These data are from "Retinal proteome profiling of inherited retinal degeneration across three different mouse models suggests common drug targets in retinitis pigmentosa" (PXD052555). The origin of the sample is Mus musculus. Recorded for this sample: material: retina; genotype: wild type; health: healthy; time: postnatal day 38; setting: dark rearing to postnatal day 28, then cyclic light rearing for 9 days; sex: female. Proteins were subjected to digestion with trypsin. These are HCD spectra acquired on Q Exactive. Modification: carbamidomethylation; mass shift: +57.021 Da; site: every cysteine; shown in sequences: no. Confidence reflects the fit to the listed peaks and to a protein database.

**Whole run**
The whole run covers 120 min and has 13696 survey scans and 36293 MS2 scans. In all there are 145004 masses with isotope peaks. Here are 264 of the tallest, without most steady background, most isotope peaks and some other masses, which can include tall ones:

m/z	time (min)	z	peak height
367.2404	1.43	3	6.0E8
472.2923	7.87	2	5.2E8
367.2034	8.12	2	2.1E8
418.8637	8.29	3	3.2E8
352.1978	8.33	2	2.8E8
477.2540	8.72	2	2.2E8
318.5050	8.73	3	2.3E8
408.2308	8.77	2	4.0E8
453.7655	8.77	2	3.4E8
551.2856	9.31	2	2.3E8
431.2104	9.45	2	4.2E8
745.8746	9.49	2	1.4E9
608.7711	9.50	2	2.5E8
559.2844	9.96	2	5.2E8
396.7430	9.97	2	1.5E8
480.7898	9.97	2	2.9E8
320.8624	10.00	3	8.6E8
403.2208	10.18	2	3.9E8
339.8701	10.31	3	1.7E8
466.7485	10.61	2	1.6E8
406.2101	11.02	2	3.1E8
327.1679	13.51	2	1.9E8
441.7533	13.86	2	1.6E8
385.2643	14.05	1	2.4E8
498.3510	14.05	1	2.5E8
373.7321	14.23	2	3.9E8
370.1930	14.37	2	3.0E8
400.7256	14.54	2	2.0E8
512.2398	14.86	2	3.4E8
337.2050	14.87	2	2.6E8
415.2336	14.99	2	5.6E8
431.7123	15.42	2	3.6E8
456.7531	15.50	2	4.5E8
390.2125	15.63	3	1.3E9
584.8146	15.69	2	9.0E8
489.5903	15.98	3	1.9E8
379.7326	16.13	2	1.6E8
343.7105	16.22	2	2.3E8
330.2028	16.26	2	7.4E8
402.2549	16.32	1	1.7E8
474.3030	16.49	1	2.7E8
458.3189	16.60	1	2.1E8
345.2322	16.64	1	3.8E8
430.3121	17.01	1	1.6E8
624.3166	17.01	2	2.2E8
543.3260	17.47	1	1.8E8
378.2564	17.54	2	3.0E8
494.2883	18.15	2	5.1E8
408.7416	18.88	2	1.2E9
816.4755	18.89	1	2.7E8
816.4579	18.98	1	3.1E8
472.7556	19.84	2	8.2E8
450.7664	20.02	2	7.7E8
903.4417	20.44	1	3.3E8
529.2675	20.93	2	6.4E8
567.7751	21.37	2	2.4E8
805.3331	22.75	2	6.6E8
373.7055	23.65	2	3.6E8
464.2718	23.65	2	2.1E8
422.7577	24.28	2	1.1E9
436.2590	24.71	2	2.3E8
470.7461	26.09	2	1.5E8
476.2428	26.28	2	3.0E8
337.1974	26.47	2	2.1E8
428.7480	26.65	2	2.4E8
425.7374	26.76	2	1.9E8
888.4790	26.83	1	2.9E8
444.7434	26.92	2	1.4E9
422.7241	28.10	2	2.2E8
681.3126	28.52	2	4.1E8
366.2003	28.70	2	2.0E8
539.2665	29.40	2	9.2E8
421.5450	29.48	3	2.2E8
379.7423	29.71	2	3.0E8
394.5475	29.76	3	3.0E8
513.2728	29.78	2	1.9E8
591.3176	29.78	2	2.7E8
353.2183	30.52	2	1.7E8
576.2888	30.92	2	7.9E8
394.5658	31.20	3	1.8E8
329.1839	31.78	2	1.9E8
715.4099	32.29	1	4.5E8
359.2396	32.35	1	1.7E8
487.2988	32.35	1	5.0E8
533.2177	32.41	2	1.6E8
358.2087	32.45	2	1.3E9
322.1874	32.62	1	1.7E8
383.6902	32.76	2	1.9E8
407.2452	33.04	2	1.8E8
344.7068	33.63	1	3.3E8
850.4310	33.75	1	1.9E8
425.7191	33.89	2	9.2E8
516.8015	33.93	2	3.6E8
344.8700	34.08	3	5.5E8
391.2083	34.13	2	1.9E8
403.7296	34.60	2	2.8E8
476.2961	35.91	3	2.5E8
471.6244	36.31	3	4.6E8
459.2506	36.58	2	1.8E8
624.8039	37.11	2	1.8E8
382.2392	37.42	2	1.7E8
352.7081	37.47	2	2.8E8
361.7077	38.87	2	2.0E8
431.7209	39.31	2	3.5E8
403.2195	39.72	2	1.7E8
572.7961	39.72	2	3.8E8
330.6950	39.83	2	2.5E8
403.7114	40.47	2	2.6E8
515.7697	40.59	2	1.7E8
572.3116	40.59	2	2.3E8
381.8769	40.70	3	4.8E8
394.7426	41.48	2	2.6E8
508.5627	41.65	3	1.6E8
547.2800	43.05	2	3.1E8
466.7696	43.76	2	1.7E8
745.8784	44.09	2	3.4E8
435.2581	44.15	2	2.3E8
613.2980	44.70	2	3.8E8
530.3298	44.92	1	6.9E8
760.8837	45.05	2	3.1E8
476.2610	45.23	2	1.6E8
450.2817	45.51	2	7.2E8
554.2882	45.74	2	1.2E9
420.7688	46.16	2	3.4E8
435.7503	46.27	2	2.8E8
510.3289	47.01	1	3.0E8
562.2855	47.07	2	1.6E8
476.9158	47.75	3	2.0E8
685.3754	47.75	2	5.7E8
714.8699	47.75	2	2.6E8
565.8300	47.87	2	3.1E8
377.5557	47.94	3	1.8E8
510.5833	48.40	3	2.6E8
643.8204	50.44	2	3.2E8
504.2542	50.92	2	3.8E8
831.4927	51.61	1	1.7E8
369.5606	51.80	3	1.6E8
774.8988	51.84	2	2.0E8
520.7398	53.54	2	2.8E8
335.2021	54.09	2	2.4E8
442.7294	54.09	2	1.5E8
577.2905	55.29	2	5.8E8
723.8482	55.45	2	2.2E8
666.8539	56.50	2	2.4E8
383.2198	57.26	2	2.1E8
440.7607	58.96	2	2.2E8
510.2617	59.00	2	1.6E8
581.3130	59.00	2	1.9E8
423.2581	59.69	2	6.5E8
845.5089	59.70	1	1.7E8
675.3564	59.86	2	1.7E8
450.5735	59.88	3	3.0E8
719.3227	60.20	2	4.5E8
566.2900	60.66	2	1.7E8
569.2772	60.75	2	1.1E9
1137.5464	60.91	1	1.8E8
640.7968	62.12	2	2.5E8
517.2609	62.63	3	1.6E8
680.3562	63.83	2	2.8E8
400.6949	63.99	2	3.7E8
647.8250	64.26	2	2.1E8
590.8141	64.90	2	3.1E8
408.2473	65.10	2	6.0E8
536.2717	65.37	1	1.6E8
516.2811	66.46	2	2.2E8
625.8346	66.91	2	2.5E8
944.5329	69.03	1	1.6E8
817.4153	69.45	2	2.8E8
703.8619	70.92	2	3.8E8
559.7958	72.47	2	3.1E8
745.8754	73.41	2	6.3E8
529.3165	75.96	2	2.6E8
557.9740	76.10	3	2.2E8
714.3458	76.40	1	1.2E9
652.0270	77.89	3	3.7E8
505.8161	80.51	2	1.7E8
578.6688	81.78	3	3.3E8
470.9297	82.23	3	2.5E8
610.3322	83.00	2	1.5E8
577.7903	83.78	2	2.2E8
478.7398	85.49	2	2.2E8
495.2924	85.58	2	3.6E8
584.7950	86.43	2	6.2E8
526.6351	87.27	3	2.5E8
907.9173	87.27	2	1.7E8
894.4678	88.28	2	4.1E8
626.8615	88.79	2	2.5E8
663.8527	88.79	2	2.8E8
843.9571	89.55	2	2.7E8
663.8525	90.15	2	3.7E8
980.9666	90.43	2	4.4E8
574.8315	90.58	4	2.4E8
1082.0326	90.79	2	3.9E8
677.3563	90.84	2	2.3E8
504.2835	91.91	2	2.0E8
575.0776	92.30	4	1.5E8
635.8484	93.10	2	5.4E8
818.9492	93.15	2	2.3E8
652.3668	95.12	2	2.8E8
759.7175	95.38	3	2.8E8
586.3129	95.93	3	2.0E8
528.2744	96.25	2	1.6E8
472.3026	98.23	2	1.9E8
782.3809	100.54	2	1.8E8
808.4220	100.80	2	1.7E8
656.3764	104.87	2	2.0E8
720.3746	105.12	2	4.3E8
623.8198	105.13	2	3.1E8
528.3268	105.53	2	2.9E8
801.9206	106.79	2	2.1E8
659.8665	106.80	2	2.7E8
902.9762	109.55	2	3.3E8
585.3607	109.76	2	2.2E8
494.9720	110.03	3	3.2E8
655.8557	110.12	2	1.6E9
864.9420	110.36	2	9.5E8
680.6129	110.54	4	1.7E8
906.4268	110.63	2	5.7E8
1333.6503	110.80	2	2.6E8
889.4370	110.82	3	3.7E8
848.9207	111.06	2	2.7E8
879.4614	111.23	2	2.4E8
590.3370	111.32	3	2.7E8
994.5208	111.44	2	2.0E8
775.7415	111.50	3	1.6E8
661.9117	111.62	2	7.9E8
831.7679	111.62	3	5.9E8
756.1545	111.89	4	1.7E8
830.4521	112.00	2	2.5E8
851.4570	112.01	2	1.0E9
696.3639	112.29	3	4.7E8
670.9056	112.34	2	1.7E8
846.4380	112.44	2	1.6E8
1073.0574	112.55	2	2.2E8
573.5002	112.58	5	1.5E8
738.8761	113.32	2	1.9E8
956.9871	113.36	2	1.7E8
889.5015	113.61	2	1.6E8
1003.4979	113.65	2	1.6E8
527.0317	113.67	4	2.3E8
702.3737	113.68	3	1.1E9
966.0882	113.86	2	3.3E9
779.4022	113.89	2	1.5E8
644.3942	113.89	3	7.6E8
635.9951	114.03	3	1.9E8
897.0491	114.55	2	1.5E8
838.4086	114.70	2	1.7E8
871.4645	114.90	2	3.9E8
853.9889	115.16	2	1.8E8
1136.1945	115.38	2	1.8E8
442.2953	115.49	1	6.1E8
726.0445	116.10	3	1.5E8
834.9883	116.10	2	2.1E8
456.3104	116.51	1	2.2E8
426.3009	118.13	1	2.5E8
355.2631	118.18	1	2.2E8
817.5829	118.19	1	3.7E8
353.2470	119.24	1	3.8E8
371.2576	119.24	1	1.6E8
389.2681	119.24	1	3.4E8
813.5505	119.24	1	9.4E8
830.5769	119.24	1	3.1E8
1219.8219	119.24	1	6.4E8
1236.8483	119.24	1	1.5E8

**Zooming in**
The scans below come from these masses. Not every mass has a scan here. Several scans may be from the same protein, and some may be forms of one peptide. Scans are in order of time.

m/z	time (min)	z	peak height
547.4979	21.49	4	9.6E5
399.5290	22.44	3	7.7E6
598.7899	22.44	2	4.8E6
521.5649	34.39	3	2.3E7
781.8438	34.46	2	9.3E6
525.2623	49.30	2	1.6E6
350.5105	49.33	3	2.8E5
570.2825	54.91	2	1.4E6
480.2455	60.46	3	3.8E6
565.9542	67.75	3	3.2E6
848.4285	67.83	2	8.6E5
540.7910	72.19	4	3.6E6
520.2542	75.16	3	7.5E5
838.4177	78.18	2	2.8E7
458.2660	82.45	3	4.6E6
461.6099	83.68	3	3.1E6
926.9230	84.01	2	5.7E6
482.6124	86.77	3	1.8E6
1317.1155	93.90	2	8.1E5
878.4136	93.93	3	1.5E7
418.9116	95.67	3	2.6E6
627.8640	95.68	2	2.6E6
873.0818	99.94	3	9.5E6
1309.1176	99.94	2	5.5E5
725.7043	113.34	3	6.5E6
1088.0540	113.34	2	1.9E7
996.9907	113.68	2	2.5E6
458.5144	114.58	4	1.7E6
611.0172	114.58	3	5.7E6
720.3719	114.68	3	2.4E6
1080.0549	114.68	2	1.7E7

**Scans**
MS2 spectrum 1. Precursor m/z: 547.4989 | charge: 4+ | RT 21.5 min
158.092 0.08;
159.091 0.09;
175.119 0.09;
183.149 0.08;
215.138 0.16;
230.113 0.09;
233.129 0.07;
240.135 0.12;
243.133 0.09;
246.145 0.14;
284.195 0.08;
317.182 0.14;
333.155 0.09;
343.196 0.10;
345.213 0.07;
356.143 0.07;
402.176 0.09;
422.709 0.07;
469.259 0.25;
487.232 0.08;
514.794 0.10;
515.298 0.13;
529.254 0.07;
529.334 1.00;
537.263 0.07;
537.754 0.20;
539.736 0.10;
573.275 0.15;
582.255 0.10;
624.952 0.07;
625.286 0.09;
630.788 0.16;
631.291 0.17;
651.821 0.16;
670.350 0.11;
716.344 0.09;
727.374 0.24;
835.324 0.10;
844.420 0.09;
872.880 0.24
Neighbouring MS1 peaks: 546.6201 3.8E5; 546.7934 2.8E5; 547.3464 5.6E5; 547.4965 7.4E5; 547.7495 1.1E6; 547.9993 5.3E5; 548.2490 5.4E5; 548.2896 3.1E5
Interpreted peaks:
- y7, 844.420
- y7(2+), 422.709
- y8(2+), 487.232
- y9(2+), 537.754
- y10(2+), 573.275
- y11(2+), 630.788
- y15(2+), 872.880
- y15(3+), 582.255
- y16(3+), 624.952
- a2, 158.092
- PEE internal, 356.143
- y16(3+) iso1, 625.286
- y11(2+) iso1, 631.291
Candidate: NAEKPEEEDATEEDRPAEK
Confidence: fairly high
From: Visual system homeobox 2 (Vsx2, Q61412)

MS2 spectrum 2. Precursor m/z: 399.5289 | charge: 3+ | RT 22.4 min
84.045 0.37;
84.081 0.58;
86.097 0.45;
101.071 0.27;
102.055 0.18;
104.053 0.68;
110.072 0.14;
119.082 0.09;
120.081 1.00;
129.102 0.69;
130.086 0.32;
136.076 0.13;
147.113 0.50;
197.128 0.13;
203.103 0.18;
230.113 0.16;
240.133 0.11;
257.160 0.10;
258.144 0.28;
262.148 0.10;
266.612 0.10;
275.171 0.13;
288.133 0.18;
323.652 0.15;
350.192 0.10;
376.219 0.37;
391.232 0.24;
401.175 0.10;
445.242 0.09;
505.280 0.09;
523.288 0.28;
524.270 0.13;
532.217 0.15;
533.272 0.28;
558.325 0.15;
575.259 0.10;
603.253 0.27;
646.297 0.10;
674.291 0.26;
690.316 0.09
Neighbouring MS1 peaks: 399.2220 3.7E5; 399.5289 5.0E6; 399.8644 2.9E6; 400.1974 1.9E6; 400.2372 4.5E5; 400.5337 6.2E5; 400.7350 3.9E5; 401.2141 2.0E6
Interpreted peaks:
- y1, 147.113
- y2, 275.171
- y3, 376.219
- y4, 523.288
- y4(2+), 262.148
- y9(2+), 533.272
- b4, 532.217
- b4(2+), 266.612
- b5, 603.253
- b6, 674.291
- y1-18, 129.102
- y1-17, 130.086
- y2-18, 257.160
- y2-17, 258.144
- y4-18, 505.280
- a5, 575.259
- a6, 646.297
- TQ internal, 230.113
- ERD internal, 401.175
- Imm-E-18, 84.045
- Imm-K-17, 84.081
- Imm-Q, 101.071
- Imm-E, 102.055
- Imm-M, 104.053
- Imm-F, 120.081
Candidate: MERDAAFTQK
Confidence: high
From: Complexin-4 (Cplx4, Q80WM3)

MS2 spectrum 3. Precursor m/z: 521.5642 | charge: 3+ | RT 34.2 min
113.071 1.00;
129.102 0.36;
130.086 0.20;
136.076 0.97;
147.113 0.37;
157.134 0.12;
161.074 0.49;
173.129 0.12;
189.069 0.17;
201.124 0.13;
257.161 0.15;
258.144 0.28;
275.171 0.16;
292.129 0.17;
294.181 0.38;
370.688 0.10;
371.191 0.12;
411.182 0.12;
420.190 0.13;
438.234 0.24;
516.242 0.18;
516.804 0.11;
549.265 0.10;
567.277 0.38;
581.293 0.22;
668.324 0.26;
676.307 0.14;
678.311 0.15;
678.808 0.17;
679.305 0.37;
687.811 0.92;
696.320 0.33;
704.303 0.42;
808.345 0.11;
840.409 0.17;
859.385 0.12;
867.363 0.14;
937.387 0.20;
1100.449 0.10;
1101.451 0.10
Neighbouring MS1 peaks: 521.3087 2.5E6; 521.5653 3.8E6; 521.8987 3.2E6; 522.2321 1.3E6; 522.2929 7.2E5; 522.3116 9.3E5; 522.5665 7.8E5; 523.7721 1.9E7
Interpreted peaks:
- y1, 147.113
- y2, 275.171
- y3, 438.234
- y4, 567.277
- y5, 696.320
- y6, 859.385
- y10(2+), 687.811
- b2, 189.069
- b6, 704.303
- b7, 867.363
- y1-18, 129.102
- y1-17, 130.086
- y2-18, 257.161
- y2-17, 258.144
- y4-18, 549.265
- y5-18, 678.311
- y8-17, 1100.449
- y10-18(2+), 678.808
- a2, 161.074
- a6, 676.307
- YQ internal, 292.129
- TREE internal, 516.242
- Imm-Y, 136.076
- y8-17 iso1, 1101.451
Candidate: GMTREEYEEYQK
Confidence: high
From: Complexin-4 (Cplx4, Q80WM3)

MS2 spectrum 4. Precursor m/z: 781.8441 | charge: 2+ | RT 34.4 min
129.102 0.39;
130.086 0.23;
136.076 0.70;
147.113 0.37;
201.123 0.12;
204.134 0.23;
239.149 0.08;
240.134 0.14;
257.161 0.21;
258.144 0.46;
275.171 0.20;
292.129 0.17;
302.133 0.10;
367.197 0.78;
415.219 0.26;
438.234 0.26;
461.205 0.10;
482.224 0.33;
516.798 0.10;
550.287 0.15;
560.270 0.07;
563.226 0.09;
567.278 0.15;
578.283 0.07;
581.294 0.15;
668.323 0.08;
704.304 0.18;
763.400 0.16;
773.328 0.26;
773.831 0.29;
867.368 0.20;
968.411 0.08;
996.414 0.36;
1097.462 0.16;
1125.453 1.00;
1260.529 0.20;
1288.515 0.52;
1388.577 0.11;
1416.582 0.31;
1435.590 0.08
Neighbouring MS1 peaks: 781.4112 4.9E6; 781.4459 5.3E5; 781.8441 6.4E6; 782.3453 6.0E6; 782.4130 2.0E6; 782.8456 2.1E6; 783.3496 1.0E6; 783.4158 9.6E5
Same neutral mass as scan 3, in a different charge state and at about the same time. Shared peaks include scan 3's b6, b7, y1, y2, y3 and y4.
Interpreted peaks:
- y1, 147.113
- y2, 275.171
- y3, 438.234
- y4, 567.278
- b6, 704.304
- b7, 867.368
- b8, 996.414
- b9, 1125.453
- b9(2+), 563.226
- b10, 1288.515
- b11, 1416.582
- y1-18, 129.102
- y1-17, 130.086
- y2-18, 257.161
- y2-17, 258.144
- a8, 968.411
- a9, 1097.462
- a10, 1260.529
- a11, 1388.577
- parent-17(2+), 773.328
- YQ internal, 292.129
- Imm-Y, 136.076
- parent-17(2+) iso1, 773.831
Candidate: GMTREEYEEYQK
Confidence: high
From: Complexin-4 (Cplx4, Q80WM3)

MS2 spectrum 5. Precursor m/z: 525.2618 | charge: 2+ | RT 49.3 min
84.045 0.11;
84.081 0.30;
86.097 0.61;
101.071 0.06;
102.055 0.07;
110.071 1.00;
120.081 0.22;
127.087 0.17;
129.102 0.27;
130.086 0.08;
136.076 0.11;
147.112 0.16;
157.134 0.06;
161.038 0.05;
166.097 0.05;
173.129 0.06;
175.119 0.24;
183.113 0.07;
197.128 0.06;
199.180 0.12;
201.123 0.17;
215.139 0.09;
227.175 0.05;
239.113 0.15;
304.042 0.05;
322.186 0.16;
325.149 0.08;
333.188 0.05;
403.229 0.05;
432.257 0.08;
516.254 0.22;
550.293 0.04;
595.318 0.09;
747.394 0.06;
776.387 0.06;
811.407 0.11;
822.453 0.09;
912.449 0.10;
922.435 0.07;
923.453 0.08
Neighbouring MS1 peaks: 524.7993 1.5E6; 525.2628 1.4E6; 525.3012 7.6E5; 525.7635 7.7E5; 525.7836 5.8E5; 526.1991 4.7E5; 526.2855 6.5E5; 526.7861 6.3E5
Interpreted peaks:
- y1, 175.119
- y2, 322.186
- y4, 550.293
- y6, 811.407
- y7, 912.449
- b2, 239.113
- parent-18(2+), 516.254
- Imm-E-18, 84.045
- Imm-E, 102.055
- Imm-H, 110.071
- Imm-F, 120.081
Candidate: HTNFVEFR
Confidence: high
From: AP-2 complex subunit sigma (Ap2s1, P62743)

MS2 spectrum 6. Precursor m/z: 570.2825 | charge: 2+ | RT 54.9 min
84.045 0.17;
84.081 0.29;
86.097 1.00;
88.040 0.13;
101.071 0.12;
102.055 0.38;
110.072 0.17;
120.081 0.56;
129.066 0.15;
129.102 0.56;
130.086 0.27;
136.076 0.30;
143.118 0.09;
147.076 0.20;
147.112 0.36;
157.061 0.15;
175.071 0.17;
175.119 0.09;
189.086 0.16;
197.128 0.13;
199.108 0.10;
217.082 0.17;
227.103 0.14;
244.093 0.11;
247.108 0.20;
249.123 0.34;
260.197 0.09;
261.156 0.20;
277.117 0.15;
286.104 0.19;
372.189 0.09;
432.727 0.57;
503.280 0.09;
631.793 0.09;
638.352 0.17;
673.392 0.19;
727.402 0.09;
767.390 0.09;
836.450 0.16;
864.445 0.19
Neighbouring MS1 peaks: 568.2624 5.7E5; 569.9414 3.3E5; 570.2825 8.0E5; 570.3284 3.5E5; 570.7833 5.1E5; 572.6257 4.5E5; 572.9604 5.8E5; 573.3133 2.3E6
Interpreted peaks:
- y1, 147.112
- y2, 261.156
- y4, 503.280
- y6, 673.392
- y7, 836.450
- b2, 175.071
- y1-18, 129.102
- y1-17, 130.086
- y3-18, 372.189
- b2-18, 157.061
- b3-18, 286.104
- a2, 147.076
- Imm-E-18, 84.045
- Imm-K-17, 84.081
- Imm-L/I, 86.097
- Imm-E, 102.055
- Imm-Y, 136.076
Candidate: SSEYGLLENK
Confidence: high
From: Zinc finger protein 37 (Zfp37, P17141)

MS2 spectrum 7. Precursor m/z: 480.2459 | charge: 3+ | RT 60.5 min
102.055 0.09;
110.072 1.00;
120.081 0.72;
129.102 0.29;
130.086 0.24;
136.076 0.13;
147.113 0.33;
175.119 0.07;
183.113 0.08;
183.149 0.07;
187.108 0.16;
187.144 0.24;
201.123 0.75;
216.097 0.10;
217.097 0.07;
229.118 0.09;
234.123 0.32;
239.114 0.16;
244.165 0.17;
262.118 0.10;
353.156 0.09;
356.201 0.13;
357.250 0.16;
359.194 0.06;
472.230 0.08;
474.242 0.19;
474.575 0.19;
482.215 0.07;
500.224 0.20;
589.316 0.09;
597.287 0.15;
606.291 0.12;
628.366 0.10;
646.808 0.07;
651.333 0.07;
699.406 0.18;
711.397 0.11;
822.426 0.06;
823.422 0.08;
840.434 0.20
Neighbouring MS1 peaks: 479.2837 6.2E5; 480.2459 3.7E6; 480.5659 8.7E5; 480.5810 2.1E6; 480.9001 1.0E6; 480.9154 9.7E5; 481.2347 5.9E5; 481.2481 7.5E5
Interpreted peaks:
- y1, 147.113
- y5, 711.397
- y5(2+), 356.201
- y6, 840.434
- y10(2+), 651.333
- b2, 239.114
- b3, 353.156
- b4, 500.224
- b10(2+), 646.808
- y1-18, 129.102
- y1-17, 130.086
- y6-18, 822.426
- b4-18, 482.215
- a4, 472.230
- parent-18(3+), 474.242
- parent-17(3+), 474.575
- VE-28 internal, 201.123
- TN internal, 216.097
- VE internal, 229.118
- NF-28 internal, 234.123
- NF internal, 262.118
- Imm-E, 102.055
- Imm-H, 110.072
- Imm-F, 120.081
Candidate: HTNFVEFRNFK
Confidence: high
From: AP-2 complex subunit sigma (Ap2s1, P62743)

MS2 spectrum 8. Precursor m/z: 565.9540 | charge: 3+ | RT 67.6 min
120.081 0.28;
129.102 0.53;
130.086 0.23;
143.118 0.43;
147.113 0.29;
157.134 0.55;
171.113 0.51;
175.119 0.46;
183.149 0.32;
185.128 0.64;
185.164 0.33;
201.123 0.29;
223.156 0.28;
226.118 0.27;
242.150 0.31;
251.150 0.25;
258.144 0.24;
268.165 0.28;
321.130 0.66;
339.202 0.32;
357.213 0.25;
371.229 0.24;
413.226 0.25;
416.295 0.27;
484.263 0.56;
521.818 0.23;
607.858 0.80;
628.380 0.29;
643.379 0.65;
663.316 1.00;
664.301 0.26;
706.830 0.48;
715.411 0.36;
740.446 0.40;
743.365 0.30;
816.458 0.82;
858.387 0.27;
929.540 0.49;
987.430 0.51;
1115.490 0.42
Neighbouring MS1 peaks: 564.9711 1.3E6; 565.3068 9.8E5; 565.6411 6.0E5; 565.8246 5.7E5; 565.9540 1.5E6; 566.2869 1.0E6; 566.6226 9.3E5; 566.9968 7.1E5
Interpreted peaks:
- y1, 175.119
- y3, 413.226
- y4, 484.263
- y6, 743.365
- y7, 858.387
- y8, 987.430
- y9, 1115.490
- y11(2+), 663.316
- y12(2+), 706.830
- b2, 171.113
- b4, 371.229
- a2, 143.118
- GLS internal, 258.144
- PLQ internal, 339.202
Candidate: LGLSPLQEDCVATHR
Confidence: high
From: Hexokinase-2 (Hk2, O08528)

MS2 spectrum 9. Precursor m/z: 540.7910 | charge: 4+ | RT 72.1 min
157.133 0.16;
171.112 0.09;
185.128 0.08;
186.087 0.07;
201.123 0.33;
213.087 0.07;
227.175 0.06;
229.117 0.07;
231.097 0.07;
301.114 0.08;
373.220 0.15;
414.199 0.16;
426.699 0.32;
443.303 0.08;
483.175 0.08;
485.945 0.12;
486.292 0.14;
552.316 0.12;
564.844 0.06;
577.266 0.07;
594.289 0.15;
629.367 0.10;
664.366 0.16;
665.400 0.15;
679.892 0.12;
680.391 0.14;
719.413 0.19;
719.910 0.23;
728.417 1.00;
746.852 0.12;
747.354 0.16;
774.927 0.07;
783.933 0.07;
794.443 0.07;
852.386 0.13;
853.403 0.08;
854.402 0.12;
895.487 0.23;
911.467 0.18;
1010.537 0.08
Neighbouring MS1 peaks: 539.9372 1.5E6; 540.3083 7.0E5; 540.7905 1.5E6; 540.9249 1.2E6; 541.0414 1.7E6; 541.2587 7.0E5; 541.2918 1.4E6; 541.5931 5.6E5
Interpreted peaks:
- y7(2+), 443.303
- y9(2+), 564.844
- y10(2+), 629.367
- y11(2+), 679.892
- y12(2+), 728.417
- y12(3+), 485.945
- b2, 171.112
- b5, 414.199
- b6, 577.266
- y12-18(2+), 719.413
- y12-17(2+), 719.910
- y13-17(2+), 783.933
- GAG internal, 186.087
- GAGD internal, 301.114
- y11(2+) iso1, 680.391
Candidate: IGAGDYQPTEQDILRTRVK
Confidence: fairly high
From: Guanine nucleotide-binding protein G(o) subunit alpha (Gnao1, P18872)

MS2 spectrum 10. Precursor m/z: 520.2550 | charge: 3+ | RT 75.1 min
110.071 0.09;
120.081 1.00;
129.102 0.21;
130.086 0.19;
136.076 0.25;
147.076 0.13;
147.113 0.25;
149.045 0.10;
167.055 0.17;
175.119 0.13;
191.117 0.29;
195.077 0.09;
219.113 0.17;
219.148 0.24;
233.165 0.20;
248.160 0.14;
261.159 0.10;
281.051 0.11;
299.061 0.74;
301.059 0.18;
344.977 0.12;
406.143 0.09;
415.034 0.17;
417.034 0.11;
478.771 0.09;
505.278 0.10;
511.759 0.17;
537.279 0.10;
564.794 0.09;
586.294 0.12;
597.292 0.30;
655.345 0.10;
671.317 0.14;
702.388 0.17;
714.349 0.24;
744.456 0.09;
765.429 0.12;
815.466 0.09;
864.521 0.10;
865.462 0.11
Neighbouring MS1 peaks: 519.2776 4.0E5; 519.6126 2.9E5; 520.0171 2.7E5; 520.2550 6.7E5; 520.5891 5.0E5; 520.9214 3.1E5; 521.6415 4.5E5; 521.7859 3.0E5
Interpreted peaks:
- y1, 147.113
- y7, 702.388
- y8, 865.462
- y11(2+), 597.292
- b2, 219.113
- y1-18, 129.102
- y1-17, 130.086
- a2, 191.117
- Imm-F, 120.081
- Imm-Y, 136.076
Candidate: AFFPACYGGDGRLK
Confidence: fairly high
From: Vesicular inhibitory amino acid transporter (Slc32a1, O35633)

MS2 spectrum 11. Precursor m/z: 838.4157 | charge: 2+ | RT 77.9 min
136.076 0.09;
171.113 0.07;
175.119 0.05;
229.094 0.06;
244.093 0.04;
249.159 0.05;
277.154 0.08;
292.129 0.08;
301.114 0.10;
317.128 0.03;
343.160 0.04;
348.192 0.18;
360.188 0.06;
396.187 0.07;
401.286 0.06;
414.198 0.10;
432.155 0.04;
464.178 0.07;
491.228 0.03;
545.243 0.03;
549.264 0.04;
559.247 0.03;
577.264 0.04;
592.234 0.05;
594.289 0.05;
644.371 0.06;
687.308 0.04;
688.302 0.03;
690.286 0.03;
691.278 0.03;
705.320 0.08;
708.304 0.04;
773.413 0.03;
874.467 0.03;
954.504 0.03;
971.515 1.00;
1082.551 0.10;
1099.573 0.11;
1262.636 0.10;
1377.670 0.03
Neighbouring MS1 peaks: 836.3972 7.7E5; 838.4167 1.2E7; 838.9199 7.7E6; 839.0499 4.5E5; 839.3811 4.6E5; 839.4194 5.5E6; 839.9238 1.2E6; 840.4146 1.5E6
Relative to scan 9, this peptide measures about 484.32 Da lighter. The peaks in common include scan 9's b2, b5 and b6.
Interpreted peaks:
- y1, 175.119
- y3, 401.286
- y5, 644.371
- y6, 773.413
- y7, 874.467
- y8, 971.515
- y9, 1099.573
- y10, 1262.636
- y11, 1377.670
- b2, 171.113
- b5, 414.198
- b6, 577.264
- b7, 705.320
- y9-17, 1082.551
- b5-18, 396.187
- b6-18, 559.247
- b7-18, 687.308
- a6, 549.264
- QD internal, 244.093
- YQ internal, 292.129
- GAGD internal, 301.114
- GDYQ internal, 464.178
- Imm-Y, 136.076
Candidate: IGAGDYQPTEQDILR
Confidence: high
From: Guanine nucleotide-binding protein G(o) subunit alpha (Gnao1, P18872)

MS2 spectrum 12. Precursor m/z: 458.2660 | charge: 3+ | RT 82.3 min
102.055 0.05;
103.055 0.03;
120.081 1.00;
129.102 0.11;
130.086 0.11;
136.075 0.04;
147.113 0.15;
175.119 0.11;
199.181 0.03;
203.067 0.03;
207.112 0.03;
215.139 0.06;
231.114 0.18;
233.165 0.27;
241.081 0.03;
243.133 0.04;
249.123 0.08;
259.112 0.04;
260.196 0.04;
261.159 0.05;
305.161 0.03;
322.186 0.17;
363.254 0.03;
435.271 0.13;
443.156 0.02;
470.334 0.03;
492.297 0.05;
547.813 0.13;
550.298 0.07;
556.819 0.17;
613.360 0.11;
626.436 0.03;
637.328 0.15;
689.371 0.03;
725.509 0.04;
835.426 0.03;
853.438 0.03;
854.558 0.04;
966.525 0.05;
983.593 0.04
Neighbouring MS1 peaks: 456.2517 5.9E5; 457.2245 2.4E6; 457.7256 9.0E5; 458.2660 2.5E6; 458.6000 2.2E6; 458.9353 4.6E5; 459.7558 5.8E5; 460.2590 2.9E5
Interpreted peaks:
- y1, 147.113
- y2, 260.196
- y4, 470.334
- y5, 626.436
- y6, 725.509
- y6(2+), 363.254
- y8, 983.593
- y8(2+), 492.297
- y9(2+), 556.819
- y10(2+), 613.360
- b2, 261.159
- y1-18, 129.102
- y1-17, 130.086
- y9-18(2+), 547.813
- a2, 233.165
- LE-28 internal, 215.139
- LE internal, 243.133
- Imm-E, 102.055
- Imm-F, 120.081
Candidate: FLEEEVRPLLK
Confidence: high
From: Adenylosuccinate lyase (Adsl, P54822)

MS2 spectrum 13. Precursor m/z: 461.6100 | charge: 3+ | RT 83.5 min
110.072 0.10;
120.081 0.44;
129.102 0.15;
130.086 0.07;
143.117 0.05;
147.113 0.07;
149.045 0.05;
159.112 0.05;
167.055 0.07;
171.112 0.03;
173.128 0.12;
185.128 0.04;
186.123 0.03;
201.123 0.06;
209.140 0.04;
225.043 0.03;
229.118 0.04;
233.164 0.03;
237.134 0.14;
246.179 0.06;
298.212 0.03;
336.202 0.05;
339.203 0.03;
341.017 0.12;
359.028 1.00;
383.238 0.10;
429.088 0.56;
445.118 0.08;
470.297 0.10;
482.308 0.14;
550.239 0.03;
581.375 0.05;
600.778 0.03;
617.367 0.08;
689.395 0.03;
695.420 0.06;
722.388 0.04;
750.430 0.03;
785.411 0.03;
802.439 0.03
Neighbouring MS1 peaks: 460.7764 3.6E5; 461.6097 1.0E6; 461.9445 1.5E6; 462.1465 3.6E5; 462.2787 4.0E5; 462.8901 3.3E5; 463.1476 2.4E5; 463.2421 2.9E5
Interpreted peaks:
- y1, 147.113
- y2, 246.179
- y3, 383.238
- y4, 482.308
- y5, 581.375
- y6, 695.420
- b4, 470.297
- b5, 617.367
- b7, 802.439
- y1-18, 129.102
- y1-17, 130.086
- b3-18, 339.203
- b7-17, 785.411
- VVH internal, 336.202
- Imm-H, 110.072
- Imm-F, 120.081
Candidate: KLDLFANVVHVK
Confidence: high
From: Isocitrate dehydrogenase [NAD] subunit, mitochondrial (Idh3b, Q91VA7)

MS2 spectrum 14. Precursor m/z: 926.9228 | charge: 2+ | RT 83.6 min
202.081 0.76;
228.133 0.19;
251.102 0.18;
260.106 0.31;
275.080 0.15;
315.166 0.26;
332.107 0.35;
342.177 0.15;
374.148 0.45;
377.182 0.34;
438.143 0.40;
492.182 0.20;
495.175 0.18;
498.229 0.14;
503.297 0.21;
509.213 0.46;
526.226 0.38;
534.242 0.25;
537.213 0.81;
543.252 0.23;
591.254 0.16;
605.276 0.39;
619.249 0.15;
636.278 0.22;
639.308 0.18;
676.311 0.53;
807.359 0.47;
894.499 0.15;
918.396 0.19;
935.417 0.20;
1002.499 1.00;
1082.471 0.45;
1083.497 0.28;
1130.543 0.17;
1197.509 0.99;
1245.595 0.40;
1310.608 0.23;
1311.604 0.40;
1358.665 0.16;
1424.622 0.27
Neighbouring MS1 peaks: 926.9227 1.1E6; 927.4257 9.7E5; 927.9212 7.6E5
Interpreted peaks:
- y4, 534.242
- y5, 605.276
- y6, 676.311
- y7, 807.359
- y8, 935.417
- y9, 1082.471
- y10, 1197.509
- y11, 1310.608
- y12, 1424.622
- b2, 202.081
- b3, 315.166
- b5, 543.252
- b5-17, 526.226
- b6-17, 639.308
- parent-17(2+), 918.396
- NL internal, 228.133
- QM internal, 260.106
- NLN internal, 342.177
Candidate: SNLNNIDFQMAAEEEK
Confidence: high
From: Adenylosuccinate lyase (Adsl, P54822)
Likely also present: TDDYLDQPCLETINR (2+), giving b3 332.107, b4 495.175, y4 503.297, y8 1002.499, y10 1245.595, y11 1358.665

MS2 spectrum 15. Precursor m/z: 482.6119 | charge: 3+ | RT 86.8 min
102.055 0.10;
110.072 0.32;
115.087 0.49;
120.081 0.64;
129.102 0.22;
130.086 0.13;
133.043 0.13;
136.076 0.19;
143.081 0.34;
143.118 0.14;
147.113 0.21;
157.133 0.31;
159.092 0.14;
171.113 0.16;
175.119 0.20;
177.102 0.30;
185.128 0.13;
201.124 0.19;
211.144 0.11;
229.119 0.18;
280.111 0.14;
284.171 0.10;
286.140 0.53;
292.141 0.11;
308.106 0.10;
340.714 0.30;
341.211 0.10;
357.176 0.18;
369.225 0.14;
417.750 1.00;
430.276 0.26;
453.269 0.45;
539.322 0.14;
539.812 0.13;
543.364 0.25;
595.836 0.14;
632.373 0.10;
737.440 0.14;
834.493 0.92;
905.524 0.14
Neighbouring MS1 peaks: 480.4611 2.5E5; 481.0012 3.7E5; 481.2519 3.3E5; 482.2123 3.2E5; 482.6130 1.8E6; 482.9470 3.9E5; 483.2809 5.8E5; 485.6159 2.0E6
Interpreted peaks:
- y1, 175.119
- y4, 430.276
- y5, 543.364
- y6(2+), 340.714
- y7, 737.440
- y7(2+), 369.225
- y8, 834.493
- y8(2+), 417.750
- y9, 905.524
- y9(2+), 453.269
- y12(2+), 595.836
- b2, 143.081
- a2, 115.087
- GL-28 internal, 143.118
- AL-28 internal, 157.133
- GL internal, 171.113
- AL internal, 185.128
- LD-28 internal, 201.124
- LD internal, 229.119
- LDG internal, 286.140
- PGH internal, 292.141
- ALDG internal, 357.176
- Imm-H, 110.072
Candidate: AALDGLAPGHLLAAR
Confidence: high
From: Visual system homeobox 2 (Vsx2, Q61412)

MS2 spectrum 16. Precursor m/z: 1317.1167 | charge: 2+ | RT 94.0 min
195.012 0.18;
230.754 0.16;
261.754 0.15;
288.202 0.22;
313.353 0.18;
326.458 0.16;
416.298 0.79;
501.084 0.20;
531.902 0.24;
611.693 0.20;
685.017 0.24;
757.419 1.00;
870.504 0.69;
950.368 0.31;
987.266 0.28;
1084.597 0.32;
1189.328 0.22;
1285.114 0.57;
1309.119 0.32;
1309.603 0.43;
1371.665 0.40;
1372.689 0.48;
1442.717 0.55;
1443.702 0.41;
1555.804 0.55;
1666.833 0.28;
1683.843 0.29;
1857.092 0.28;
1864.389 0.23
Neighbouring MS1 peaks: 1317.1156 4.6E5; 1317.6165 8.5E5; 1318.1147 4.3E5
Interpreted peaks:
- y3, 416.298
- y6, 757.419
- y7, 870.504
- y9, 1084.597
- y12, 1371.665
- y13, 1442.717
- y14, 1555.804
- y15, 1683.843
- b8, 950.368
- y15-17, 1666.833
- parent-64(2+), 1285.114
Candidate: SEM[Oxidation]DETQIQLAGDDVDLPEDLRK
Confidence: fairly high
From: Complexin-4 (Cplx4, Q80WM3)

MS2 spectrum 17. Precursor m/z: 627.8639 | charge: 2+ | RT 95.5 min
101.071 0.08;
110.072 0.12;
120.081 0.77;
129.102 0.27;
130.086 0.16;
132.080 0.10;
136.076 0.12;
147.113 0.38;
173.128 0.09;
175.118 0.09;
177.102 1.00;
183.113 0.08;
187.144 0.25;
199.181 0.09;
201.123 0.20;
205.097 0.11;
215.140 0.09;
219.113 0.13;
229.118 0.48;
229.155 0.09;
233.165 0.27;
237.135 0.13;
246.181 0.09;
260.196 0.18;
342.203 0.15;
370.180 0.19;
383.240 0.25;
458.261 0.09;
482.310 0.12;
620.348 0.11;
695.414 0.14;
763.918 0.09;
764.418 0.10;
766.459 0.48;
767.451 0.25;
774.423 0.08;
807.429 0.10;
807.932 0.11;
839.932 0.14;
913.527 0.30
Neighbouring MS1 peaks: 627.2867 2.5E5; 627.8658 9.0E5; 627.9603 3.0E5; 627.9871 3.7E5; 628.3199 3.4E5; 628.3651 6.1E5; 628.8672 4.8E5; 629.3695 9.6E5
Compared with scan 13, the neutral mass is about 128.09 Da lighter. The peaks in common include scan 13's y1, y2, y3, y4 and y6. Shifted by that mass: that scan's b4 to 342.203 (b3 here).
Interpreted peaks:
- y1, 147.113
- y2, 246.181
- y3, 383.240
- y4, 482.310
- y6, 695.414
- y7, 766.459
- y8, 913.527
- b2, 229.118
- b3, 342.203
- y1-18, 129.102
- y1-17, 130.086
- y2-17, 229.155
- a2, 201.123
- FA internal, 219.113
- VH internal, 237.135
- Imm-H, 110.072
- Imm-F, 120.081
Candidate: LDLFANVVHVK
Confidence: high
From: Isocitrate dehydrogenase [NAD] subunit, mitochondrial (Idh3b, Q91VA7)

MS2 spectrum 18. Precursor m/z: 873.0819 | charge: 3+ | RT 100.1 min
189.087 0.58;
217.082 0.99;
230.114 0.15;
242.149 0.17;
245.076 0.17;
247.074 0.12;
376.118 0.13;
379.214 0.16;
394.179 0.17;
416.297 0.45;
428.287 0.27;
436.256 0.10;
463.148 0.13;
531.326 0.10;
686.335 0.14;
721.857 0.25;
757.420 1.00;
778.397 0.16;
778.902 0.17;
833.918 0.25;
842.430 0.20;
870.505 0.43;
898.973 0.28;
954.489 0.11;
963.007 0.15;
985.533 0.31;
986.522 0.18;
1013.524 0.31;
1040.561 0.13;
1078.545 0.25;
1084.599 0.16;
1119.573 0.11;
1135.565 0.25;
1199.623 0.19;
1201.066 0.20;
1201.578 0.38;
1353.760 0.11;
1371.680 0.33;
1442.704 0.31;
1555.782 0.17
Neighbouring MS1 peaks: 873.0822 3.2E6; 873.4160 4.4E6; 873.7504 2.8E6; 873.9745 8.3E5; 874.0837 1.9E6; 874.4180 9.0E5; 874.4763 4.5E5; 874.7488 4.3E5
Compared with scan 16, the neutral mass is about 15.99 Da lighter. The peaks in common include scan 16's y3, y6, y7, y9, y12, y13 and y14.
Interpreted peaks:
- y3, 416.297
- y4, 531.326
- y6, 757.420
- y6(2+), 379.214
- y7, 870.505
- y8, 985.533
- y9, 1084.599
- y10, 1199.623
- y12, 1371.680
- y12(2+), 686.335
- y13, 1442.704
- y13(2+), 721.857
- y14, 1555.782
- y14(2+), 778.397
- y15(2+), 842.430
- y16(2+), 898.973
- y17(2+), 963.007
- y18(2+), 1013.524
- y20(2+), 1135.565
- y21(2+), 1201.066
- b2, 217.082
- b4, 463.148
- y15-17(2+), 833.918
- y17-17(2+), 954.489
- a2, 189.087
- TQ internal, 230.114
- QI internal, 242.149
- DE internal, 245.076
- MD internal, 247.074
- EMD internal, 376.118
- y14(2+) iso1, 778.902
Candidate: SEMDETQIQLAGDDVDLPEDLRK
Confidence: high
From: Complexin-4 (Cplx4, Q80WM3)

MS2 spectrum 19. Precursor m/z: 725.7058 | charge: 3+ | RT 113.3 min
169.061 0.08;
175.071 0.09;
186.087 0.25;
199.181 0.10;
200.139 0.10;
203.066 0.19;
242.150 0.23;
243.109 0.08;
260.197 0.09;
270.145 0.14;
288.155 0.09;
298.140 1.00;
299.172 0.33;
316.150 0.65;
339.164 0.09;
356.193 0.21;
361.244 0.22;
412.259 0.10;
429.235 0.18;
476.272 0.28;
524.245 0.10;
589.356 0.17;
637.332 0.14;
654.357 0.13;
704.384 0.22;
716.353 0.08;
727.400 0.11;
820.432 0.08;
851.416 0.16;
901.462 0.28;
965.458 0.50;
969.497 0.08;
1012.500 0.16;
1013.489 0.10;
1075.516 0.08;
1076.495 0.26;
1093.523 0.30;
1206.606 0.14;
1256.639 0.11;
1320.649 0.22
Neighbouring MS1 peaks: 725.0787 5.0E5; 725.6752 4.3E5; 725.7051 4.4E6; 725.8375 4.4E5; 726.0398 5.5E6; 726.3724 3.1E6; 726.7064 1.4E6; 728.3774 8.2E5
Interpreted peaks:
- y2, 260.197
- y3, 361.244
- y4, 476.272
- y5, 589.356
- y6, 704.384
- y7, 851.416
- y8, 965.458
- y9, 1093.523
- y10, 1206.606
- y11, 1320.649
- b2, 203.066
- b3, 316.150
- b4, 429.235
- b7, 727.400
- b9, 969.497
- y8-64, 901.462
- y9-18, 1075.516
- y9-17, 1076.495
- b3-18, 298.140
- a2, 175.071
- a3, 288.155
- GQ internal, 186.087
- QL internal, 242.150
- QN internal, 243.109
- LGQ internal, 299.172
- LQN internal, 356.193
- ILGQ internal, 412.259
Candidate: DSILGQLQNLQNM[Oxidation]DLDTIK
Confidence: high
From: Complexin-4 (Cplx4, Q80WM3)

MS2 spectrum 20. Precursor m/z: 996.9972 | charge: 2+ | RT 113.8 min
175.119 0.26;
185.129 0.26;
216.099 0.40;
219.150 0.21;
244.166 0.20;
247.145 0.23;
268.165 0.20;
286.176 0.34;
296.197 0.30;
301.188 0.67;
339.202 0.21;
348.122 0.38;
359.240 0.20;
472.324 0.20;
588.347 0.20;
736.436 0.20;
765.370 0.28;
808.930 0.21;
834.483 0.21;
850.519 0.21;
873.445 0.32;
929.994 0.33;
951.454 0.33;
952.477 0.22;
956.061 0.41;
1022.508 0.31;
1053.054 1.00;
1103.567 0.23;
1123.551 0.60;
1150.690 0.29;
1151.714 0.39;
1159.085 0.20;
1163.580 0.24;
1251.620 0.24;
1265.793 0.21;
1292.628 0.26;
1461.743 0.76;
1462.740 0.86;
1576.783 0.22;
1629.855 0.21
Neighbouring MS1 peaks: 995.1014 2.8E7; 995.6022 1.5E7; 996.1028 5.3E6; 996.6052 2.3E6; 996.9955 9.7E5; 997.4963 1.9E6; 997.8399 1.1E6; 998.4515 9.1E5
Interpreted peaks:
- y1, 175.119
- y5, 765.370
- y8, 1022.508
- y9, 1123.551
- y10, 1251.620
- y12, 1461.743
- y13, 1576.783
- b2, 185.129
- b3, 286.176
- y16-18(2+), 952.477
- b3-18, 268.165
- PLQ internal, 339.202
- TMD internal, 348.122
- y12 iso1, 1462.740
Candidate: ALTMDPLQTASVQWFER
Confidence: high
From: Adenylosuccinate lyase (Adsl, P54822)

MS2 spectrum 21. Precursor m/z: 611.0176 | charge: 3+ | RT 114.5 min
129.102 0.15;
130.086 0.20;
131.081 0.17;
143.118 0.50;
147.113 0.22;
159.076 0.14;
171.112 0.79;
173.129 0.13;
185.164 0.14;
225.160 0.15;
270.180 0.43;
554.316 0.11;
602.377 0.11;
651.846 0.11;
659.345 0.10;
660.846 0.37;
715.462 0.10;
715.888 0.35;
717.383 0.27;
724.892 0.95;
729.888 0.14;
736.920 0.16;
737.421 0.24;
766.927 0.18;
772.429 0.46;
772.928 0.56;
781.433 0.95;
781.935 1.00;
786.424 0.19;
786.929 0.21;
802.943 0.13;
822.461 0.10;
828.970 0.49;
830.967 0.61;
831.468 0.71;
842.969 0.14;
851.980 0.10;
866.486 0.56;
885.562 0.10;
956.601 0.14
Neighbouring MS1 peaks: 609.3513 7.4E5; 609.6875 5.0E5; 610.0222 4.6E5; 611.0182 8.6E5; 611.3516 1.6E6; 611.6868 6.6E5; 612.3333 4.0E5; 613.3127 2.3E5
Interpreted peaks:
- y1, 147.113
- y4, 602.377
- y5, 715.462
- y7, 885.562
- y8, 956.601
- y13(2+), 736.920
- b2, 159.076
- b15(2+), 786.424
- b16(2+), 842.969
- y1-18, 129.102
- y1-17, 130.086
- a2, 131.081
- y13(2+) iso1, 737.421
- b15(2+) iso1, 786.929
Candidate: SASLCAATLAAVLWRIK
Confidence: fairly high
From: Hexokinase-2 (Hk2, O08528)

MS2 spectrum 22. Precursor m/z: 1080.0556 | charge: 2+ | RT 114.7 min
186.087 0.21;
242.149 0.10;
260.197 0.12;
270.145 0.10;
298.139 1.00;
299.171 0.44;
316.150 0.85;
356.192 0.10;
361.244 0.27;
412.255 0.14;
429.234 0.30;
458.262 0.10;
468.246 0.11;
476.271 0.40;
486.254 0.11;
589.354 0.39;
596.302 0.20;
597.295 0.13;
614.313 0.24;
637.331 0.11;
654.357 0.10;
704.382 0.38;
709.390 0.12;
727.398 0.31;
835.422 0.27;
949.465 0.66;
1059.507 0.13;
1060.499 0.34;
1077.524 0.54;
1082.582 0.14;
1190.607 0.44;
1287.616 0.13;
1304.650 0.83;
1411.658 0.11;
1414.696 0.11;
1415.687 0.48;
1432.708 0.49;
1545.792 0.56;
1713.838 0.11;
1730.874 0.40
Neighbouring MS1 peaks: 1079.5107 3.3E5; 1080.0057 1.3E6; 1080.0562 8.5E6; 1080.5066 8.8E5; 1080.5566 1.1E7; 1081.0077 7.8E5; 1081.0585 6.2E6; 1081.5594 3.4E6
Against scan 19, the neutral mass is about 16.00 Da lighter. Shared peaks include scan 19's b3, b4, b7, y2, y3, y4, y5 and y6. Moved by the same mass: that scan's y7 to 835.422, y8 to 949.465, y9 to 1077.524, y10 to 1190.607, y11 to 1304.650.
Interpreted peaks:
- y2, 260.197
- y3, 361.244
- y4, 476.271
- y5, 589.354
- y6, 704.382
- y7, 835.422
- y8, 949.465
- y9, 1077.524
- y10, 1190.607
- y11, 1304.650
- y12, 1432.708
- y13, 1545.792
- y15, 1730.874
- b3, 316.150
- b4, 429.234
- b5, 486.254
- b6, 614.313
- b7, 727.398
- b10, 1082.582
- y4-18, 458.262
- y9-18, 1059.507
- y9-17, 1060.499
- y11-17, 1287.616
- y12-18, 1414.696
- y12-17, 1415.687
- y15-17, 1713.838
- b3-18, 298.139
- b5-18, 468.246
- b6-18, 596.302
- b7-18, 709.390
- GQ internal, 186.087
- QL internal, 242.149
- LGQ internal, 299.171
- LQN internal, 356.192
- ILGQ internal, 412.255
Candidate: DSILGQLQNLQNMDLDTIK
Confidence: high
From: Complexin-4 (Cplx4, Q80WM3)

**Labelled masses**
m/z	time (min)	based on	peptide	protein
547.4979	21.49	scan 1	NAEKPEEEDATEEDRPAEK	Vsx2
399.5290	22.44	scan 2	MERDAAFTQK	Cplx4
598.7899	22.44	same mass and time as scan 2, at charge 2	MERDAAFTQK	Cplx4
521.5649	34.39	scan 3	GMTREEYEEYQK	Cplx4
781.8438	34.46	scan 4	GMTREEYEEYQK	Cplx4
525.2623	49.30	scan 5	HTNFVEFR	Ap2s1
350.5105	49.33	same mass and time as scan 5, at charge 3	HTNFVEFR	Ap2s1
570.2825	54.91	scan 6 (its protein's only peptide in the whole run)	SSEYGLLENK	Zfp37 (rests on one peptide)
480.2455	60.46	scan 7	HTNFVEFRNFK	Ap2s1
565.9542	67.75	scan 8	LGLSPLQEDCVATHR	Hk2
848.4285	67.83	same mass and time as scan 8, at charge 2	LGLSPLQEDCVATHR	Hk2
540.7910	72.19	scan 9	IGAGDYQPTEQDILRTRVK	Gnao1
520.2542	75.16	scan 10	AFFPACYGGDGRLK	Slc32a1
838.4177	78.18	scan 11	IGAGDYQPTEQDILR	Gnao1
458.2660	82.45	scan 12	FLEEEVRPLLK	Adsl
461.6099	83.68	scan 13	KLDLFANVVHVK	Idh3b
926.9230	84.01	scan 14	SNLNNIDFQMAAEEEK	Adsl
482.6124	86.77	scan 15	AALDGLAPGHLLAAR	Vsx2
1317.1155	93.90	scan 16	SEM[Oxidation]DETQIQLAGDDVDLPEDLRK	Cplx4
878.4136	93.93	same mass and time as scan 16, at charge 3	SEM[Oxidation]DETQIQLAGDDVDLPEDLRK	Cplx4
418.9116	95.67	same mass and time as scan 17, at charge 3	LDLFANVVHVK	Idh3b
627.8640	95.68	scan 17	LDLFANVVHVK	Idh3b
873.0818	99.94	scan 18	SEMDETQIQLAGDDVDLPEDLRK	Cplx4
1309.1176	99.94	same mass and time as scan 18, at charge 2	SEMDETQIQLAGDDVDLPEDLRK	Cplx4
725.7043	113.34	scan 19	DSILGQLQNLQNM[Oxidation]DLDTIK	Cplx4
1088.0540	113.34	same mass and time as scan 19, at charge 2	DSILGQLQNLQNM[Oxidation]DLDTIK	Cplx4
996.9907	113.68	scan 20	ALTMDPLQTASVQWFER	Adsl
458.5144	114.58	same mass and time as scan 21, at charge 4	SASLCAATLAAVLWRIK	Hk2
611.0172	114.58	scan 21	SASLCAATLAAVLWRIK	Hk2
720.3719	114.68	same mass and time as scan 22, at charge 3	DSILGQLQNLQNMDLDTIK	Cplx4
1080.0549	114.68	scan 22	DSILGQLQNLQNMDLDTIK	Cplx4

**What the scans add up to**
- Scans 1 and 15: 2 peptides of Visual system homeobox 2 (Vsx2, Q61412). These scans cover residues 51-65 and 333-351 of its 361 residues.
- Scans 2, 3, 4, 16, 18, 19 and 22: 4 peptides of Complexin-4 (Cplx4, Q80WM3). These scans cover residues 39-50, 57-66, 86-108 and 121-139 of its 160 residues.
- Scans 5 and 7: 2 peptides of AP-2 complex subunit sigma (Ap2s1, P62743). These scans cover residues 46-56 of its 142 residues.
- Scans 8 and 21: 2 peptides of Hexokinase-2 (Hk2, O08528). These scans cover residues 359-373 and 382-398 of its 917 residues.
- Scans 9 and 11: 2 peptides of Guanine nucleotide-binding protein G(o) subunit alpha (Gnao1, P18872). These scans cover residues 163-181 of its 354 residues.
- Scans 12, 14 and 20: 3 peptides of Adenylosuccinate lyase (Adsl, P54822). These scans cover residues 67-82, 313-329 and 460-470 of its 484 residues.
- Scans 13 and 17: 2 peptides of Isocitrate dehydrogenase [NAD] subunit, mitochondrial (Idh3b, Q91VA7). These scans cover residues 134-145 of its 384 residues.